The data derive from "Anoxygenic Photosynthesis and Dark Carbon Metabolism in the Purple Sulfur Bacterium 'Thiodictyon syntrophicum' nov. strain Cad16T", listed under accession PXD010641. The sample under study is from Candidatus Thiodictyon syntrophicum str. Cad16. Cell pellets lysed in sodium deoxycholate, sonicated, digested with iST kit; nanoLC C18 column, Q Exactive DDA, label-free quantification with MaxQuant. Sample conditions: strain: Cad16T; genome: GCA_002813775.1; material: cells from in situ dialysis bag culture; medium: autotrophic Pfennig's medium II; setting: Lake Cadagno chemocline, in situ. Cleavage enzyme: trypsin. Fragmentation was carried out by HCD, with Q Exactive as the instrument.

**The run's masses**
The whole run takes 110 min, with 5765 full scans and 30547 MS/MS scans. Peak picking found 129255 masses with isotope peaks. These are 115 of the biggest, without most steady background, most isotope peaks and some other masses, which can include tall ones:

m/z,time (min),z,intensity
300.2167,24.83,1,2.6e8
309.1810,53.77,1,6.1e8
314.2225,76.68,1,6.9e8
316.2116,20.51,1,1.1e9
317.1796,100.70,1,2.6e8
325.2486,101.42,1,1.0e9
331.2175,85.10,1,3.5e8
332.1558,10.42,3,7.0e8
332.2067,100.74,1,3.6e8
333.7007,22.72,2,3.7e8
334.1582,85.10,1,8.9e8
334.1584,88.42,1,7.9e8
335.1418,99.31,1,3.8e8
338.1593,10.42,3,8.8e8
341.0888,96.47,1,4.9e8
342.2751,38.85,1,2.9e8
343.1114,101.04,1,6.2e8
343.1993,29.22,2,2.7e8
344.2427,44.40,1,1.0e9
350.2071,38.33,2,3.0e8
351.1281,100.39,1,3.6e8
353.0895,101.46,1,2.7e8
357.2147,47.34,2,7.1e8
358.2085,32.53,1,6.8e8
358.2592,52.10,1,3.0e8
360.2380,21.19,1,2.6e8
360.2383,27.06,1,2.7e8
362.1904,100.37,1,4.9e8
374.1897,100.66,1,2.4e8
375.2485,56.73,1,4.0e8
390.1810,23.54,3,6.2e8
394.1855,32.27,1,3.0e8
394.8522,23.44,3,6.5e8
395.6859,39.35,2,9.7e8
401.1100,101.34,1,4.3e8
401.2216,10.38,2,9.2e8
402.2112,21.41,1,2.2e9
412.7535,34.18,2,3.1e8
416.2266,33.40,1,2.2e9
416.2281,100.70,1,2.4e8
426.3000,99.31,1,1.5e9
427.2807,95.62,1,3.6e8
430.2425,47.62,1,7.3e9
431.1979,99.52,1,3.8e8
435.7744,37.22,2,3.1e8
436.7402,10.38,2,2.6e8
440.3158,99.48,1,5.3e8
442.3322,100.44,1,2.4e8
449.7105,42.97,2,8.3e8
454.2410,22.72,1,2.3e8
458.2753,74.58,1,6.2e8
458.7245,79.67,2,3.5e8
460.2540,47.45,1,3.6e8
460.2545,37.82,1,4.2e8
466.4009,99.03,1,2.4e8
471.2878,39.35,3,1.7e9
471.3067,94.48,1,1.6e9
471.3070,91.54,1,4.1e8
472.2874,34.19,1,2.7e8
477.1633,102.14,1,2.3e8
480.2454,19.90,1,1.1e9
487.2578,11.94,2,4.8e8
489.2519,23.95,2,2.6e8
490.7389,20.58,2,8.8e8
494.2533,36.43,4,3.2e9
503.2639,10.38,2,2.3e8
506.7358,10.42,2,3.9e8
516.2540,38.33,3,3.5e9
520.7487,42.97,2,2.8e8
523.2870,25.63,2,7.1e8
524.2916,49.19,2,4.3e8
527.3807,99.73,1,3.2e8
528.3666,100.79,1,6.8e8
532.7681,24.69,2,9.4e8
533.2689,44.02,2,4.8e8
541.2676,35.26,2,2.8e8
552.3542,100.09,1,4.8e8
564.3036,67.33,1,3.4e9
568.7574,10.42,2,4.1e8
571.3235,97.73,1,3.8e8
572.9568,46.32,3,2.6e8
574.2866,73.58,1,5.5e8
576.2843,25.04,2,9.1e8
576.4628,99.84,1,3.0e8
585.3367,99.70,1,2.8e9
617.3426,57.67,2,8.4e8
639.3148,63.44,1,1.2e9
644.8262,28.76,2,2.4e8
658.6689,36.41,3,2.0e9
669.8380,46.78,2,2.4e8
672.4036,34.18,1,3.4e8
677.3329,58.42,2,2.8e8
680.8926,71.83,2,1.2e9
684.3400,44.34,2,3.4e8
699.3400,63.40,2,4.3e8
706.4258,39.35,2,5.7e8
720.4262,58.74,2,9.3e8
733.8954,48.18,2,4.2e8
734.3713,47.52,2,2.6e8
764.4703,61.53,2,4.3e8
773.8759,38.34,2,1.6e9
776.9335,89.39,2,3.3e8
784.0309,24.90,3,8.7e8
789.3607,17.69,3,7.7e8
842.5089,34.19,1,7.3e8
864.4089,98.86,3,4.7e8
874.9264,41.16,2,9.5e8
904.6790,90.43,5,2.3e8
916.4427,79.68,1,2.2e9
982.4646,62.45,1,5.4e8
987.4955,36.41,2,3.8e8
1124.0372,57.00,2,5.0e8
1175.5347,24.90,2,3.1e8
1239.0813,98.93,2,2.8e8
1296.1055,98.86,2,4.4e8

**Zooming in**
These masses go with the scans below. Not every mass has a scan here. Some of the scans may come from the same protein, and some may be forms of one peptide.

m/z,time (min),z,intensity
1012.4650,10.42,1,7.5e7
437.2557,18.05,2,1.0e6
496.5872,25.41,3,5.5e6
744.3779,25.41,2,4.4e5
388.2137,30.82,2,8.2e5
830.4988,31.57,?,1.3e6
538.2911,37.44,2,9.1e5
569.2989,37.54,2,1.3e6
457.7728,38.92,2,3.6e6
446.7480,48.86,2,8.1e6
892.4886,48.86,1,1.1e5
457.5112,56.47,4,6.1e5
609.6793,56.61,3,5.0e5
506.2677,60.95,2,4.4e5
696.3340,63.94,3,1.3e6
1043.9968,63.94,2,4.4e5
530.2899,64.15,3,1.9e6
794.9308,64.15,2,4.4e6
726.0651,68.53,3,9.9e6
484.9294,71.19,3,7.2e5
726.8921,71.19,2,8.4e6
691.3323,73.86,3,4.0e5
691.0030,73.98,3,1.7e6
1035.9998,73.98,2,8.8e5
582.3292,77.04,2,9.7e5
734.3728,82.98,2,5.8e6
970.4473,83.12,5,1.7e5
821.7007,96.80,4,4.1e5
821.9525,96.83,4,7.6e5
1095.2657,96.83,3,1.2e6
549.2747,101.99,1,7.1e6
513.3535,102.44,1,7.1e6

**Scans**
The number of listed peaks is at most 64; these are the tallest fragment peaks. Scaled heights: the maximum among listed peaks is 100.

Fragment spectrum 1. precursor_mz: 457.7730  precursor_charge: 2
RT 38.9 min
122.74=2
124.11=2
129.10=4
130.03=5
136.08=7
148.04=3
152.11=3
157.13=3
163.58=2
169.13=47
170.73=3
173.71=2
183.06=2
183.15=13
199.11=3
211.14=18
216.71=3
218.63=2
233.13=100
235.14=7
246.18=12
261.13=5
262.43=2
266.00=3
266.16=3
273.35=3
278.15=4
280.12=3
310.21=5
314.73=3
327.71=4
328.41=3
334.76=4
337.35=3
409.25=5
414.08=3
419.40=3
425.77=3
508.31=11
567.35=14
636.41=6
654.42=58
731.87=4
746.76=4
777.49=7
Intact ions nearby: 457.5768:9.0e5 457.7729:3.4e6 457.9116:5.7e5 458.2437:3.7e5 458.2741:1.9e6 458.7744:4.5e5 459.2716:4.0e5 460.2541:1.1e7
Interpreted peaks: none made
Shortlist: none found

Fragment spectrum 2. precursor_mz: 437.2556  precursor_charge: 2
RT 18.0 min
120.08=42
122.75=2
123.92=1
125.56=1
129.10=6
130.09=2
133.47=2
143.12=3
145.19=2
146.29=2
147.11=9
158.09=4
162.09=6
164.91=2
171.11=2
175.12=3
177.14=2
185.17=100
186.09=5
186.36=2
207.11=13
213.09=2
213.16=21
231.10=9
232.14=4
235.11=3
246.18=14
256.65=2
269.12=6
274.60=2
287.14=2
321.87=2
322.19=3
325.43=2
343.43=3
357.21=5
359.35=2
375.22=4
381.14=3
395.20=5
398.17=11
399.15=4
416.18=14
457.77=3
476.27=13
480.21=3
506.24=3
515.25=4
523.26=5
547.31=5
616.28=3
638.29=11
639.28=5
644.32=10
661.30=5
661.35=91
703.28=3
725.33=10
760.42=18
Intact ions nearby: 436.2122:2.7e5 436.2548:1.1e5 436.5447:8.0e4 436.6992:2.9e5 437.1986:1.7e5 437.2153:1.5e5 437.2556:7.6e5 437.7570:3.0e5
Interpreted peaks: 185.17 a(2) | 661.35 y(6) | 213.16 b(2) | 760.42 y(7) | 416.18 int. NATE | 246.18 y(2) | 476.27 y(4) | 644.32 y(6)-17 | 147.11 y(1) | 231.10 int. TE | 269.12 int. NAT-18 | 129.10 y(1)-18 | 186.09 int. NA | 357.21 y(3)-18 | 547.31 y(5) | 375.22 y(3) | 158.09 int. NA-28 | 130.09 y(1)-17 | 213.09 int. TE-18 | 287.14 int. NAT
Shortlist:
1. LVNATEVK	99%

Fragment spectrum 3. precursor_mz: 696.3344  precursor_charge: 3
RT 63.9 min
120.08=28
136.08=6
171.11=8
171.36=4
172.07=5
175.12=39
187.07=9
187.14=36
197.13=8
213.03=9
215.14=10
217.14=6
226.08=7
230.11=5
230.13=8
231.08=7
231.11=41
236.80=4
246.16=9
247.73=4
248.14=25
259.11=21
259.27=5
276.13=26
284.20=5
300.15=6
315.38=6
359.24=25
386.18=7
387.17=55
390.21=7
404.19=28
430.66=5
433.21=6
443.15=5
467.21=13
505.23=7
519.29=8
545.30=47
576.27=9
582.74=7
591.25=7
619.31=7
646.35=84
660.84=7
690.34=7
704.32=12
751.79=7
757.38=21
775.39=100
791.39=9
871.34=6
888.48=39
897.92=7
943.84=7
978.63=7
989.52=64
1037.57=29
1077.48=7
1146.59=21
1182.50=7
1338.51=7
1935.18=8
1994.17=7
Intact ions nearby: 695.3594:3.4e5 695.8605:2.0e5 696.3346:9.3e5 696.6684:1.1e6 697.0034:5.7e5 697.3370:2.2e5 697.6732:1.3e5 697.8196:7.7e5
Interpreted peaks: 775.39 y(7) | 646.35 y(6) | 989.52 y(9) | 387.17 b(3)-17 | 545.30 y(5) | 888.48 y(8) | 175.12 y(1) | 187.14 int. TL-28 | 404.19 b(3) | 120.08 immonium F | 276.13 b(2) | 359.24 y(3) | 248.14 a(2) | 757.38 y(7)-18 | 259.11 b(2)-17 | 704.32 b(6)-18 | 215.14 int. TL | 187.07 int. GE | 246.16 y(2) | 197.13 int. TL-18 | 619.31 y(11)(2+) | 386.18 b(3)-18 | 591.25 b(5)-17 | 897.92 y(16)-17(2+) | 300.15 int. GEI | 172.07 int. GN | 230.11 int. QT
Shortlist:
1. QFQFGNQTM[Oxidation]TLETGEIAR	99%

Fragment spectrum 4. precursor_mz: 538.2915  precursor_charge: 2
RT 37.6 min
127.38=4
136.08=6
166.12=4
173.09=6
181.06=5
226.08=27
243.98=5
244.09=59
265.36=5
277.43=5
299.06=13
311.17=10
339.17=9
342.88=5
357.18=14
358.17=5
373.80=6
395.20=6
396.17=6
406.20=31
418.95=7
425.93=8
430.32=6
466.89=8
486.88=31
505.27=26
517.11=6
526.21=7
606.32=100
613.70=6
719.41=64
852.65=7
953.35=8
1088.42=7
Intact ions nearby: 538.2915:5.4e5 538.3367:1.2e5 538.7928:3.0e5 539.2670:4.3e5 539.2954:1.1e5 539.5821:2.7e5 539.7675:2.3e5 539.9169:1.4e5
Interpreted peaks: 606.32 y(6) | 719.41 y(7) | 244.09 b(2) | 406.20 y(4) | 226.08 b(2)-18 | 505.27 y(5) | 357.18 b(3) | 339.17 b(3)-18
Shortlist:
1. ENILTVSGSR	99%

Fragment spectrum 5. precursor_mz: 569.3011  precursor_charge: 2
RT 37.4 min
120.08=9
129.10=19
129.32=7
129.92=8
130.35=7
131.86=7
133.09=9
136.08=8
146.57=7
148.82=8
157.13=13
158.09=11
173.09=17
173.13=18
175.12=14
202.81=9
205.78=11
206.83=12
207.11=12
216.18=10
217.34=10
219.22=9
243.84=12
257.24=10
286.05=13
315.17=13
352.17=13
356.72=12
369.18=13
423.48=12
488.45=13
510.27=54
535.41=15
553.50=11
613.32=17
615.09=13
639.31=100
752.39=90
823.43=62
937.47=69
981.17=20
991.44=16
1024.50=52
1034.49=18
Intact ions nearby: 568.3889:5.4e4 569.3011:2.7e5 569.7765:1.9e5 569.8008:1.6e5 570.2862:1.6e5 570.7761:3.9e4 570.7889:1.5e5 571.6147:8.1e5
Interpreted peaks: 639.31 y(5) | 752.39 y(6) | 937.47 y(8) | 823.43 y(7) | 510.27 y(4) | 1024.50 y(9) | 173.13 a(2) | 173.09 int. TA | 175.12 y(1) | 315.17 b(3) | 369.18 b(4)-17 | 158.09 y(1)-17 | 136.08 immonium Y
Shortlist:
1. LSNALETAYR	99%

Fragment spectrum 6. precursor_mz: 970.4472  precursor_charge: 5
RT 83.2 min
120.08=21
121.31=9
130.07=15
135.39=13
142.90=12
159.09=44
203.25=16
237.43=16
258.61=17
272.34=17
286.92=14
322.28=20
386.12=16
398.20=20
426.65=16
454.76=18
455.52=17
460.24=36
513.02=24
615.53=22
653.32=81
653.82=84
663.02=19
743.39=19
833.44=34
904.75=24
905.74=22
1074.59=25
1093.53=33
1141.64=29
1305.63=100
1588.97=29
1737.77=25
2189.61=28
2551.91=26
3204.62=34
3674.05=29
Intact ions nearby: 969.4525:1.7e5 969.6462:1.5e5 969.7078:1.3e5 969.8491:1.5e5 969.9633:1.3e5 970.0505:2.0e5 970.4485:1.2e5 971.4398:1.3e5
Interpreted peaks: none made
Shortlist: no peptide assigned

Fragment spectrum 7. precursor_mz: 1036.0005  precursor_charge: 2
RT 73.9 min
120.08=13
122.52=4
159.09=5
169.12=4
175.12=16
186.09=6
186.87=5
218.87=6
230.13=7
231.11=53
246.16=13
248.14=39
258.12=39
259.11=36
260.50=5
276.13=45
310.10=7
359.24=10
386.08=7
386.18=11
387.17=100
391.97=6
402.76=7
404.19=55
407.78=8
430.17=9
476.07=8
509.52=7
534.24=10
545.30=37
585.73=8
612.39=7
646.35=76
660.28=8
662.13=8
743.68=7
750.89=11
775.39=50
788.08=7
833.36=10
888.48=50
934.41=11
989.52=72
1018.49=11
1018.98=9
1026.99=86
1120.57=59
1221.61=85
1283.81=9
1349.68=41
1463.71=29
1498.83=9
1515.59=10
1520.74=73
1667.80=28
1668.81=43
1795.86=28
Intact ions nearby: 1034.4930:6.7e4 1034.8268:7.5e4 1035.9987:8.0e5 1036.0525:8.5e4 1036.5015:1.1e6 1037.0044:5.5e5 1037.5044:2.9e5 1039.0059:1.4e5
Compared with scan 3, this peptide measures about 15.99 Da lighter. Recurring here: that scan's y(1), y(2), y(3), y(5), y(6), y(7), y(8) and y(9).
Interpreted peaks: 387.17 b(3)-17 | 1026.99 precursor-18(2+) | 1221.61 y(11) | 646.35 y(6) | 1520.74 y(14) | 989.52 y(9) | 1120.57 y(10) | 404.19 b(3) | 775.39 y(7) | 888.48 y(8) | 276.13 b(2) | 1668.81 y(15) iso1 | 1349.68 y(12) | 248.14 a(2) | 258.12 b(2)-18 | 545.30 y(5) | 259.11 b(2)-17 | 1463.71 y(13) | 1667.80 y(15) | 1795.86 y(16) | 175.12 y(1) | 120.08 immonium F | 246.16 y(2) | 386.18 b(3)-18 | 934.41 b(8)-17 | 833.36 b(7)-17 | 534.24 b(4)-17 | 359.24 y(3)
Shortlist:
1. QFQFGNQTMTLETGEIAR	99%

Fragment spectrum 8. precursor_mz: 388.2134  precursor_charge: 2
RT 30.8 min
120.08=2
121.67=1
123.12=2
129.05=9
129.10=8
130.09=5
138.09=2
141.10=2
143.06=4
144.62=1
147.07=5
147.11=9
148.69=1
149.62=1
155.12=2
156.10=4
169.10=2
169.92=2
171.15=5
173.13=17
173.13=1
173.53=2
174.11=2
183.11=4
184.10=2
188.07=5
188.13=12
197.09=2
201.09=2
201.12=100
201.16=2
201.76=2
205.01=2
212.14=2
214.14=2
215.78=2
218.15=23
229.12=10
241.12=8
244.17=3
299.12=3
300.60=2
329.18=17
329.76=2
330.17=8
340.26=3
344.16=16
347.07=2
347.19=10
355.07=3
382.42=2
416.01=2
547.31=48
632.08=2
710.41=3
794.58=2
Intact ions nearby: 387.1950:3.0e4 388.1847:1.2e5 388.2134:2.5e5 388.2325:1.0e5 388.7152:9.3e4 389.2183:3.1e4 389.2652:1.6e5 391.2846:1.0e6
Interpreted peaks: 201.12 a(2) | 547.31 y(5) | 218.15 y(2) | 329.18 y(3)-18 | 229.12 b(2) | 347.19 y(3) | 147.11 y(1) | 330.17 y(3)-17 | 129.10 y(1)-18 | 130.09 y(1)-17 | 201.09 int. EA
Shortlist:
1. DLSIEAK	55%
2. other	45%

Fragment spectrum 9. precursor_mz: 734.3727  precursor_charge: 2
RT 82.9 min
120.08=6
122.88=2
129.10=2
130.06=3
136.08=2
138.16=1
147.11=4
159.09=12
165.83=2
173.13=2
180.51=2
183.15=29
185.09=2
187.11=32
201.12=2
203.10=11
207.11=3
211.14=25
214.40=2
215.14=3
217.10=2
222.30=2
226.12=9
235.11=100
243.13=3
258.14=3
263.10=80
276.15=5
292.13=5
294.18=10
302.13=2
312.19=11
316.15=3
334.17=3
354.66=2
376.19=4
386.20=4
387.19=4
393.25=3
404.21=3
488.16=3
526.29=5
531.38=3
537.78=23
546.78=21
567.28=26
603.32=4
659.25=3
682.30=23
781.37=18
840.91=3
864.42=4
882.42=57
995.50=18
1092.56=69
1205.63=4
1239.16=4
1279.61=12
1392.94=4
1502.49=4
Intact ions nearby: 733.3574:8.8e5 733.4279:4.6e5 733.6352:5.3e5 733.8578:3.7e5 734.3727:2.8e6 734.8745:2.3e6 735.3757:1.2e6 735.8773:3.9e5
Interpreted peaks: 235.11 a(2) | 263.10 b(2) | 1092.56 y(9) | 882.42 y(7) | 183.15 int. LP-28 | 567.28 y(4) | 211.14 int. LP | 682.30 y(5) | 537.78 y(9)-18(2+) | 546.78 y(9)(2+) | 781.37 y(6) | 995.50 y(8) | 312.19 int. PLT | 294.18 int. PLT-18 | 120.08 immonium F | 292.13 int. YQ | 526.29 int. PLTVD | 276.15 y(2) | 603.32 y(10)(2+) | 376.19 b(3) | 386.20 y(3)-18 | 864.42 y(7)-18 | 1205.63 y(10) | 387.19 y(3)-17 | 147.11 y(1) | 404.21 y(3) | 258.14 y(2)-18 | 316.15 int. TVD | 215.14 int. LT | 173.13 int. TV-28 | 201.12 int. TV | 129.10 y(1)-18 | 136.08 immonium Y
Shortlist:
1. DFLPLTVDYQEK	99%

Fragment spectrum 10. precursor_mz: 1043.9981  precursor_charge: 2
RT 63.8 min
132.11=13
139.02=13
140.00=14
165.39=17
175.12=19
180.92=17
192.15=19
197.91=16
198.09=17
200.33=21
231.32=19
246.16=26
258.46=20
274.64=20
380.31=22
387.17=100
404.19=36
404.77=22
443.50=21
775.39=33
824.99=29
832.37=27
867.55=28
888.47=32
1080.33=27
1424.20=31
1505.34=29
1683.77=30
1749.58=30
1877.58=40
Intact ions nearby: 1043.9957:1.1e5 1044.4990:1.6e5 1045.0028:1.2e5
Same neutral mass as scan 3, at another charge and at about the same time. Recurring here: scan 3's b(3), y(1), y(2), y(7) and y(8).
Interpreted peaks: 387.17 b(3)-17 | 404.19 b(3) | 775.39 y(7) | 888.47 y(8) | 1683.77 y(15) | 832.37 b(7)-18 | 246.16 y(2) | 175.12 y(1)
Shortlist:
1. QFQFGNQTM[Oxidation]TLETGEIAR	90%

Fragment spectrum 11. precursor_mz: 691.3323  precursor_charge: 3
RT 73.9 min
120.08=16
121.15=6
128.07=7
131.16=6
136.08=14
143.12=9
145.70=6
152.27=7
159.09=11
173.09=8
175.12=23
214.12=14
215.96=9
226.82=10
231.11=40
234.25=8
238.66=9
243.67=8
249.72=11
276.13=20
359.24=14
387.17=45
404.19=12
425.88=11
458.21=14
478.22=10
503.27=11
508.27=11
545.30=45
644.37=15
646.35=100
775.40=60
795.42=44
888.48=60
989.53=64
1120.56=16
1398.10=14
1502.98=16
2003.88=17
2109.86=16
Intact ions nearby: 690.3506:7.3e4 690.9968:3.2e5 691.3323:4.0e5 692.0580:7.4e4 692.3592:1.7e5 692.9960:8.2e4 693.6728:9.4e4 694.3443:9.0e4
Against scan 7, the neutral mass is about 0.99 Da heavier. Recurring here: that scan's y(1), y(3), y(5), y(6), y(7), y(8), y(9) and y(10).
Interpreted peaks: 646.35 y(6) | 989.53 y(9) | 888.48 y(8) | 775.40 y(7) | 545.30 y(5) | 387.17 b(3)-17 | 175.12 y(1) | 276.13 b(2) | 120.08 immonium F | 1120.56 y(10) | 359.24 y(3) | 404.19 b(3)
Shortlist:
1. QFQFGN[Deamidated]QTMTLETGEIAR	65%
2. QFQFGNQ[Deamidated]TMTLETGEIAR	15%
3. QFQFGNQTMTLETGEIAR picked at isotope +1	10%
The extra dalton could be deamidation or an isotope peak.

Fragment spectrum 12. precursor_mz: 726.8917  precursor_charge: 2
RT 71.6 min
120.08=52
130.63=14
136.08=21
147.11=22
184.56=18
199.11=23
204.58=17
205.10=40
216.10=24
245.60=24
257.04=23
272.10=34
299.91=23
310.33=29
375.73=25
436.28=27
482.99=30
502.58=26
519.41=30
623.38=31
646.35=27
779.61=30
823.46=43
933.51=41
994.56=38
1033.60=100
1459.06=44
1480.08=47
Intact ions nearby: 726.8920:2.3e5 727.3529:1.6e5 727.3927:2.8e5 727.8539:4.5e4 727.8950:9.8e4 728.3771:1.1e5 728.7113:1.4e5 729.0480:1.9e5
Interpreted peaks: 1033.60 y(9) | 120.08 immonium F | 823.46 y(7) | 205.10 b(2) | 623.38 y(5) | 147.11 y(1) | 136.08 immonium Y
Shortlist:
1. FGTNPIAEVYTIK	90%

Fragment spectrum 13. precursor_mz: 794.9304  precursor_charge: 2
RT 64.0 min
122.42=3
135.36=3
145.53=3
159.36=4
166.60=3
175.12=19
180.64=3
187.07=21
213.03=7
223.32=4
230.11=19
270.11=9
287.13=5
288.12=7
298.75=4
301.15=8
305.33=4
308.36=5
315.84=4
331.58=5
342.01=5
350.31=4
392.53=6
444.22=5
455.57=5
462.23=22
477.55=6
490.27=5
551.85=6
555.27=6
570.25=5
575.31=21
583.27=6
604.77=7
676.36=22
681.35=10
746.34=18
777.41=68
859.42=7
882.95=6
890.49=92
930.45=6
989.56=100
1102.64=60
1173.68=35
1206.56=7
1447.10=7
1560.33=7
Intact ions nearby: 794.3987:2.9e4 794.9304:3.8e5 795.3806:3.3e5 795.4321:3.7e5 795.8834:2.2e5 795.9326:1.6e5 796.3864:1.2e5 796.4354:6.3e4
Interpreted peaks: 989.56 y(9) | 890.49 y(8) | 777.41 y(7) | 1102.64 y(10) | 1173.68 y(11) | 676.36 y(6) | 462.23 y(4) | 187.07 b(2) | 575.31 y(5) | 230.11 int. TQ | 175.12 y(1) | 681.35 b(7)-18 | 270.11 b(3)-18 | 301.15 int. TQA | 288.12 b(3) | 583.27 b(6)-17 | 287.13 y(2)-17 | 444.22 y(4)-18
Shortlist:
1. GETQALVITTLGTER	99%

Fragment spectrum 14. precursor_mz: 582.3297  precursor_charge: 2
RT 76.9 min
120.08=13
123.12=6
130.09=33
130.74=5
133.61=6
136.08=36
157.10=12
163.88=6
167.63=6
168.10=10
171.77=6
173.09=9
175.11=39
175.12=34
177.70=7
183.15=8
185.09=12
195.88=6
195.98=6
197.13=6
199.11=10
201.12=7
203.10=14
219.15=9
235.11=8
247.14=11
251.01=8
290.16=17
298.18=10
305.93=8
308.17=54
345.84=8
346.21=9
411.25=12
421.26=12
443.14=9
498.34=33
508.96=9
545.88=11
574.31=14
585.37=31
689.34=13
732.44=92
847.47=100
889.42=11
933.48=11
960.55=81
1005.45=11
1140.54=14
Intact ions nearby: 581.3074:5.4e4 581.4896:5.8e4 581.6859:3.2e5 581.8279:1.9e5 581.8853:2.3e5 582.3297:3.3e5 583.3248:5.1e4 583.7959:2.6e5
Interpreted peaks: 847.47 y(7) | 732.44 y(6) | 960.55 y(8) | 175.11 a(2) | 175.12 y(1) | 498.34 y(4) | 585.37 y(5) | 203.10 b(2) | 120.08 immonium F | 185.09 b(2)-18 | 298.18 b(3)-18 | 235.11 int. FS
Shortlist:
1. TTIDFSPLLR picked at isotope +1	99%

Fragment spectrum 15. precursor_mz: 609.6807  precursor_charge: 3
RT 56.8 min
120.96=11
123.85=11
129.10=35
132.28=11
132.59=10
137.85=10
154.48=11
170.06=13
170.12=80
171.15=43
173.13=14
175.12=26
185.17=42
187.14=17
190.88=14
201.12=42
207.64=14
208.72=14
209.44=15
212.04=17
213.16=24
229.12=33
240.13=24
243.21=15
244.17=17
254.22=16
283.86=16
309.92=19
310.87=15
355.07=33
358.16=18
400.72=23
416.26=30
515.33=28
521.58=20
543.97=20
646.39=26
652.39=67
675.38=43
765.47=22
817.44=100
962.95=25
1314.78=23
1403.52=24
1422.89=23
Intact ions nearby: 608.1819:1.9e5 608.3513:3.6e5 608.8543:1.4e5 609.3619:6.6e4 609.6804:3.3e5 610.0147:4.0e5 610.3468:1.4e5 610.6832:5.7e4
Interpreted peaks: 652.39 y(5) | 171.15 a(2) | 416.26 y(3) | 515.33 y(4) | 175.12 y(1) | 646.39 y(11)(2+) | 765.47 y(6)
Shortlist:
1. VVEAHLENGLLHVQLR	90%

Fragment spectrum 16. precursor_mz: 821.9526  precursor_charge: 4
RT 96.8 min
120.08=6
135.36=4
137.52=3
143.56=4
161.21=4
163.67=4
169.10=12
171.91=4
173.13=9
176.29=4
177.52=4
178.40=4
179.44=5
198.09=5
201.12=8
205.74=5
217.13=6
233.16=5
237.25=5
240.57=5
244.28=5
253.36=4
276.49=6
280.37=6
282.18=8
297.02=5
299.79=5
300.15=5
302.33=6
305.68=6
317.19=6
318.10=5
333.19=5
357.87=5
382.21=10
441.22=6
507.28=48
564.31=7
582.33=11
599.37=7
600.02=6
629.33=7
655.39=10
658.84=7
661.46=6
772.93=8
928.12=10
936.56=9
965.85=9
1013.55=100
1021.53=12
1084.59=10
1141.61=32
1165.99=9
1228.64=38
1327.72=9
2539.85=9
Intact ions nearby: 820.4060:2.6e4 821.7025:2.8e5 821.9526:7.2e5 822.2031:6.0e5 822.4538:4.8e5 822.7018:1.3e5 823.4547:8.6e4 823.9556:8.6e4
Interpreted peaks: 1013.55 y(10) | 507.28 y(10)(2+) | 1228.64 y(13) | 1141.61 y(12) | 1021.53 b(10) | 169.10 int. PA | 582.33 b(6) | 655.39 y(7) | 382.21 int. NPAV | 1084.59 y(11) | 1327.72 y(14) | 173.13 a(2) | 201.12 b(2) | 282.18 int. PAL | 564.31 b(6)-18 | 120.08 immonium F | 317.19 y(3)
Shortlist:
1. SLNPAVNPEVPALIGASAALAVSGAPFNGPIAAAR picked at isotope +1	90%

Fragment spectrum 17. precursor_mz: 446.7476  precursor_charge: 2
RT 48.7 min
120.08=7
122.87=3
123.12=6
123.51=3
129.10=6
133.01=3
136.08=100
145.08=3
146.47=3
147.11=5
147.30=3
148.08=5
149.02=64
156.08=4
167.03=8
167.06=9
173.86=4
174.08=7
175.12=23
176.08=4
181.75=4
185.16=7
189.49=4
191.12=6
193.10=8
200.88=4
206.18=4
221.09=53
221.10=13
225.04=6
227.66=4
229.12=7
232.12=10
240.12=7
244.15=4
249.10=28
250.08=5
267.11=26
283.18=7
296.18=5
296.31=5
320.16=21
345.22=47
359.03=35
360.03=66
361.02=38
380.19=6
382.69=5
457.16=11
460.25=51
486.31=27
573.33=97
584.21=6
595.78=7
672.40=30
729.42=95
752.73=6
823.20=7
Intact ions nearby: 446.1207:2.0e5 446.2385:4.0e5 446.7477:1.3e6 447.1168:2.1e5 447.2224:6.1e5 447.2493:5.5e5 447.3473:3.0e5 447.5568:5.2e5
Interpreted peaks: 136.08 immonium Y | 573.33 y(5) | 729.42 y(7) | 221.09 b(2) | 460.25 y(4) | 345.22 y(3) | 672.40 y(6) | 175.12 y(1) | 320.16 b(3) | 193.10 a(2) | 229.12 int. LD
Shortlist:
1. YGVLDAVR	99%

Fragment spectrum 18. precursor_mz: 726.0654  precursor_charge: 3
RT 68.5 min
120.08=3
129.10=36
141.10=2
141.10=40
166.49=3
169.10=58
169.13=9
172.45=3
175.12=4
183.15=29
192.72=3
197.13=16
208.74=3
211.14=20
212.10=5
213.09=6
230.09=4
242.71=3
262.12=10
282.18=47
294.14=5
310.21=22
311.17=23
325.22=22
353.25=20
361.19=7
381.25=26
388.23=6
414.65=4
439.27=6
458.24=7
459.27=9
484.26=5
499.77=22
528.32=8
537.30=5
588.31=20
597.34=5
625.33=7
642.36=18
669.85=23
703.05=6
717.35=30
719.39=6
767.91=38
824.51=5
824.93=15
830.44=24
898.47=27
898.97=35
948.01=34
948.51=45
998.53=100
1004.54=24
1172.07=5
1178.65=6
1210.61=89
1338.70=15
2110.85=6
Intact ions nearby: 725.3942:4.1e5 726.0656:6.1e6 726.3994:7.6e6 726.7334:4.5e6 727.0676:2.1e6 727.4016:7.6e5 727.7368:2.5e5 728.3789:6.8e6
Interpreted peaks: 998.53 y(9) | 1210.61 y(11) | 169.10 b(2) | 282.18 b(3) | 948.51 y(17)(2+) iso1 | 141.10 a(2) | 767.91 y(14)(2+) | 898.97 y(16)(2+) iso1 | 948.01 y(17)(2+) | 717.35 y(6) | 183.15 int. PI-28 | 898.47 y(16)(2+) | 381.25 b(4) | 1004.54 y(18)(2+) | 830.44 y(7) | 311.17 int. NPV | 669.85 y(12)(2+) | 325.22 int. PVK | 310.21 int. PIV | 499.77 y(9)(2+) | 588.31 y(5) | 353.25 a(4) | 211.14 int. PI | 642.36 b(6) | 197.13 int. PV | 824.93 y(15)(2+) | 1338.70 y(12) | 262.12 int. FN | 169.13 int. PV-28 | 459.27 y(4) | 528.32 b(5) | 458.24 int. VFNP | 625.33 b(6)-17 | 361.19 int. VFN | 213.09 int. PD | 439.27 int. NPVK | 719.39 y(13)(2+) | 1178.65 b(11) | 388.23 y(3) | 537.30 int. PVKPD | 212.10 int. NP | 175.12 y(1) | 120.08 immonium F
Shortlist:
1. APIVFNPVKPDPALEEAVNR	99%

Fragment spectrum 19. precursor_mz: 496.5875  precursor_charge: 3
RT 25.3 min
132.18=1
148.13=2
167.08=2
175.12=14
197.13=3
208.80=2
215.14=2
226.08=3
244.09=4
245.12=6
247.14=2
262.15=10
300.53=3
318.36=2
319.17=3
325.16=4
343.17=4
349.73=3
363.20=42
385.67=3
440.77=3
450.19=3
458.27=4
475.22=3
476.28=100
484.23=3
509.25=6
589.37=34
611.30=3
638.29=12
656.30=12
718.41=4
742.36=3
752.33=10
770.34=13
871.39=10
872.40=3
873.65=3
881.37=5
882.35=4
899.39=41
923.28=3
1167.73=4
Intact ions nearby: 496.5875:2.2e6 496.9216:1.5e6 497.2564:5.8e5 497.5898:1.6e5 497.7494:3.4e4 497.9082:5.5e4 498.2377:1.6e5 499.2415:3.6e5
Interpreted peaks: 476.28 y(4) | 363.20 y(3) | 899.39 b(8) | 589.37 y(5) | 175.12 y(1) | 770.34 b(7) | 656.30 b(6) | 638.29 b(6)-18 | 871.39 a(8) | 752.33 b(7)-18 | 262.15 y(2) | 509.25 b(5)-18 | 245.12 y(2)-17 | 881.37 b(8)-18 | 718.41 y(6) | 343.17 b(3) | 244.09 int. EN | 882.35 b(8)-17 | 458.27 y(4)-18 | 325.16 b(3)-18 | 226.08 int. EN-18 | 197.13 int. LT-18 | 450.19 b(8)(2+) | 385.67 b(7)(2+) | 215.14 int. LT
Shortlist:
1. EGRPSENEILTSR	99%

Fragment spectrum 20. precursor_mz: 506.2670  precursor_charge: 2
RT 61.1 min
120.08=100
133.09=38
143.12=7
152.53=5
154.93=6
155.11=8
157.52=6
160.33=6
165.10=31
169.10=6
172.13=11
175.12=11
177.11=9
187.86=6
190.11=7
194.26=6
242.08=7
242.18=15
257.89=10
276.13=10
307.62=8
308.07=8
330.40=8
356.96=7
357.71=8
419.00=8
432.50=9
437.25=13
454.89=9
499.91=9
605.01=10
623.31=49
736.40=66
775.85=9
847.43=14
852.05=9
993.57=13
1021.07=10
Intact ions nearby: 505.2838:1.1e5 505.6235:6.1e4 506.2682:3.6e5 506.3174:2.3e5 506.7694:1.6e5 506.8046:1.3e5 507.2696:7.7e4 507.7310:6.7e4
Interpreted peaks: 120.08 immonium F | 736.40 y(6) | 623.31 y(5) | 847.43 y(7)-17 | 437.25 y(3) | 175.12 y(1) | 276.13 b(2)
Shortlist:
1. FQLADYVR	65%
2. other	35%

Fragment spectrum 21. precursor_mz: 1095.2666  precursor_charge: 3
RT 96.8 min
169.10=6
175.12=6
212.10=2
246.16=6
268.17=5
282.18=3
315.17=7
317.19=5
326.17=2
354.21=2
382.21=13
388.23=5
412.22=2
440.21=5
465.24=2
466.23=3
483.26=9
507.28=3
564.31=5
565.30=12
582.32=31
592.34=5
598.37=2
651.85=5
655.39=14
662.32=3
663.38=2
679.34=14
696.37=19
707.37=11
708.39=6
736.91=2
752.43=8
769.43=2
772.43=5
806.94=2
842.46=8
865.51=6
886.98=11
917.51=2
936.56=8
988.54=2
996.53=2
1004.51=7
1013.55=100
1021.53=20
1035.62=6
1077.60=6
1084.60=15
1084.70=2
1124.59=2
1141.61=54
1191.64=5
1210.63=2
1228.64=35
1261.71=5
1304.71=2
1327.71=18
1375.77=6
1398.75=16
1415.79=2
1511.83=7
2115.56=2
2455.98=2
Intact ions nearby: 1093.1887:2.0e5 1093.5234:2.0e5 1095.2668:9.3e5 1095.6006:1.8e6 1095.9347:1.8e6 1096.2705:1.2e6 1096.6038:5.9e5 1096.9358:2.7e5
Interpreted peaks: 1013.55 y(10) | 1141.61 y(12) | 1228.64 y(13) | 582.32 b(6) | 1021.53 b(10) | 696.37 b(7) | 1327.71 y(14) | 1398.75 y(15) | 1084.60 y(11) | 655.39 y(7) | 679.34 b(7)-17 | 382.21 int. NPAV | 565.30 b(6)-17 | 483.26 b(5) | 1004.51 b(10)-17 | 315.17 b(3) | 1511.83 y(16) | 169.10 int. PA | 175.12 y(1) | 246.16 y(2) | 564.31 b(6)-18 | 317.19 y(3) | 440.21 int. VNPE | 388.23 y(4) | 268.17 int. PAV | 282.18 int. PAL | 507.28 y(10)(2+) | 466.23 b(5)-17 | 996.53 y(10)-17 | 598.37 y(6) | 212.10 int. NP | 326.17 int. PEV | 465.24 b(5)-18 | 412.22 b(4) | 1124.59 y(12)-17 | 1415.79 b(14) | 769.43 y(8) | 1210.63 y(13)-18
Shortlist:
1. SLNPAVNPEVPALIGASAALAVSGAPFNGPIAAAR	99%

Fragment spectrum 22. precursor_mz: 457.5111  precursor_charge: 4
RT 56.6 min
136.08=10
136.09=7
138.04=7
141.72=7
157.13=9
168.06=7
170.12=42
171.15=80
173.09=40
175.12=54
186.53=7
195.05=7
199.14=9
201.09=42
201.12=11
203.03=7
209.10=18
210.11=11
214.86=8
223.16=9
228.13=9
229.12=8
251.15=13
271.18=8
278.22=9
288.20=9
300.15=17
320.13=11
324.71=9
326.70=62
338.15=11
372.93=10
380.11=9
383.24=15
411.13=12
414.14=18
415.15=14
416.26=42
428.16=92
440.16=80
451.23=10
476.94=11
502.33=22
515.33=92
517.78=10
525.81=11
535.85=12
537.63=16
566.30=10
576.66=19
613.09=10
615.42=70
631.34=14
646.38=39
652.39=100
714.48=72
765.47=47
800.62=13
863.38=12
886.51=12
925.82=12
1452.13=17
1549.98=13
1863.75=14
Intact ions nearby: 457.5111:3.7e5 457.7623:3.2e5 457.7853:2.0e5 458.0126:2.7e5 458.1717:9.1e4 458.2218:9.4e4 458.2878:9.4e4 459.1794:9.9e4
The same neutral mass as scan 15, in a different charge state and at about the same time. The peaks in common include scan 15's y(1), y(3), y(4), y(5), y(6) and y(11)(2+).
Interpreted peaks: 652.39 y(5) | 515.33 y(4) | 171.15 a(2) | 326.70 y(5)(2+) | 175.12 y(1) | 765.47 y(6) | 416.26 y(3) | 646.38 y(11)(2+) | 576.66 y(15)(3+) | 383.24 y(6)(2+) | 320.13 int. EAH-18 | 338.15 int. EAH | 476.94 y(12)(3+) | 451.23 int. EAHL | 288.20 y(2) | 199.14 b(2) | 271.18 y(2)-17
Shortlist:
1. VVEAHLENGLLHVQLR	99%
Another precursor seems to contribute: AEVLTILR, charge 2, m/z 457.79; its peaks: 201.09 b(2) | 300.15 b(3) | 502.33 y(4) | 615.42 y(5) | 714.48 y(6)

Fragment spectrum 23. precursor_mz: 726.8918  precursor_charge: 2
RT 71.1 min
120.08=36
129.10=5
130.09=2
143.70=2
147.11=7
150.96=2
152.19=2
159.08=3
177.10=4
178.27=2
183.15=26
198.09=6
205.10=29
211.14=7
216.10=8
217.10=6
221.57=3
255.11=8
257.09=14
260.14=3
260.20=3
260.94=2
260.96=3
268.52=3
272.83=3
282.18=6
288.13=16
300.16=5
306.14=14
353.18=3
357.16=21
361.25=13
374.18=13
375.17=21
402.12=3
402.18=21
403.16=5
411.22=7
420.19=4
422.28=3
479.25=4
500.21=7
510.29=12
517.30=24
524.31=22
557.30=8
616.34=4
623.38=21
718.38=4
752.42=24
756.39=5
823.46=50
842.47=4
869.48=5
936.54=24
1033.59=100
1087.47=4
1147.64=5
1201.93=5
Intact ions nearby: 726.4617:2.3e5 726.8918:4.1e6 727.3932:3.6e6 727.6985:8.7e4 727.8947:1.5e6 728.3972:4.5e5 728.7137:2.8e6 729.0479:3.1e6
The same precursor as scan 12. Recurring here: scan 12's b(2), y(1), y(5), y(7) and y(9).
Interpreted peaks: 1033.59 y(9) | 823.46 y(7) | 120.08 immonium F | 205.10 b(2) | 183.15 int. PI-28 | 752.42 y(6) | 936.54 y(8) | 517.30 y(9)(2+) | 524.31 y(4) | 402.18 b(4)-18 | 623.38 y(5) | 288.13 b(3)-18 | 306.14 b(3) | 361.25 y(3) | 510.29 int. PIAEV | 216.10 int. TN | 411.22 int. PIAE | 500.21 b(5)-17 | 147.11 y(1) | 211.14 int. PI | 282.18 int. PIA | 198.09 int. TN-18 | 403.16 b(4)-17 | 129.10 y(1)-18 | 1147.64 y(10) | 300.16 int. AEV | 420.19 b(4) | 718.38 precursor-17(2+) | 177.10 a(2) | 260.20 y(2) | 159.08 int. GT | 130.09 y(1)-17
Shortlist:
1. FGTNPIAEVYTIK	99%

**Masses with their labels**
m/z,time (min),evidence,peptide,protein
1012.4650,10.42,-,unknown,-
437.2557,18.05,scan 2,LVNATEVK,Heat-shock protein (A0A2K8U606)
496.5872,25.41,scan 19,EGRPSENEILTSR,pnp
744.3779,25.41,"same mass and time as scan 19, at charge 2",EGRPSENEILTSR,pnp
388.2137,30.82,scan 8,DLSIEAK (uncertain),"Heat-shock protein (A0A2K8U606), if the peptide is right"
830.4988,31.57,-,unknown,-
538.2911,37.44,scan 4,ENILTVSGSR,Heat-shock protein (A0A2K8U606)
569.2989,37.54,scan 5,LSNALETAYR,Heat-shock protein (A0A2K8U606)
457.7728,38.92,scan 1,unknown,-
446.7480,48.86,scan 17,YGVLDAVR,pnp
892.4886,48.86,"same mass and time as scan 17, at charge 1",YGVLDAVR,pnp
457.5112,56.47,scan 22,VVEAHLENGLLHVQLR,Heat-shock protein (A0A2K8U606)
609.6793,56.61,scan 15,VVEAHLENGLLHVQLR,Heat-shock protein (A0A2K8U606)
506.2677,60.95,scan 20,FQLADYVR (uncertain),"Heat-shock protein (A0A2K8U606), if the peptide is right"
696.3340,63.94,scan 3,QFQFGNQTM[Oxidation]TLETGEIAR,pnp
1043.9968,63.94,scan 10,QFQFGNQTM[Oxidation]TLETGEIAR,pnp
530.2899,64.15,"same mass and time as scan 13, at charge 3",GETQALVITTLGTER,pnp
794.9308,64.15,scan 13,GETQALVITTLGTER,pnp
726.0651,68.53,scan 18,APIVFNPVKPDPALEEAVNR,pnp
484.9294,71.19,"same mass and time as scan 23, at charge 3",FGTNPIAEVYTIK,pnp
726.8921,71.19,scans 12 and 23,FGTNPIAEVYTIK,pnp
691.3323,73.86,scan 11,QFQFGN[Deamidated]QTMTLETGEIAR (uncertain),pnp
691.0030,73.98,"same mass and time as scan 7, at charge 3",QFQFGNQTMTLETGEIAR,pnp
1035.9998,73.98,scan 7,QFQFGNQTMTLETGEIAR,pnp
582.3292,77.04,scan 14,TTIDFSPLLR picked at isotope +1,Heat-shock protein (A0A2K8U606)
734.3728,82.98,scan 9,DFLPLTVDYQEK,pnp
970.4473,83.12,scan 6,unknown,-
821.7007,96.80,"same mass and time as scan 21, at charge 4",SLNPAVNPEVPALIGASAALAVSGAPFNGPIAAAR,pnp
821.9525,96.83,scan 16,SLNPAVNPEVPALIGASAALAVSGAPFNGPIAAAR picked at isotope +1,pnp
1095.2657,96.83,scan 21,SLNPAVNPEVPALIGASAALAVSGAPFNGPIAAAR,pnp
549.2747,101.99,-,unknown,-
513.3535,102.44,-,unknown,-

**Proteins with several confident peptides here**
- Scans 2, 4, 5, 14, 15 and 22: 5 peptides of Heat-shock protein (THSYN_08605, A0A2K8U606, Candidatus Thiodictyon). These scans cover residues 2-11, 19-28, 67-76, 109-124 and 147-154 of its 157 residues. Scans 8 and 20 may belong here too.
- Scans 3, 7, 9, 10, 11, 12, 13, 16, 17, 18, 19, 21 and 23: 8 peptides of Polyribonucleotide nucleotidyltransferase (pnp, A0A2K8U6C0, Candidatus Thiodictyon). These scans cover residues 9-26, 56-67, 82-94, 120-154, 231-263, 269-276 and 349-363 of its 699 residues.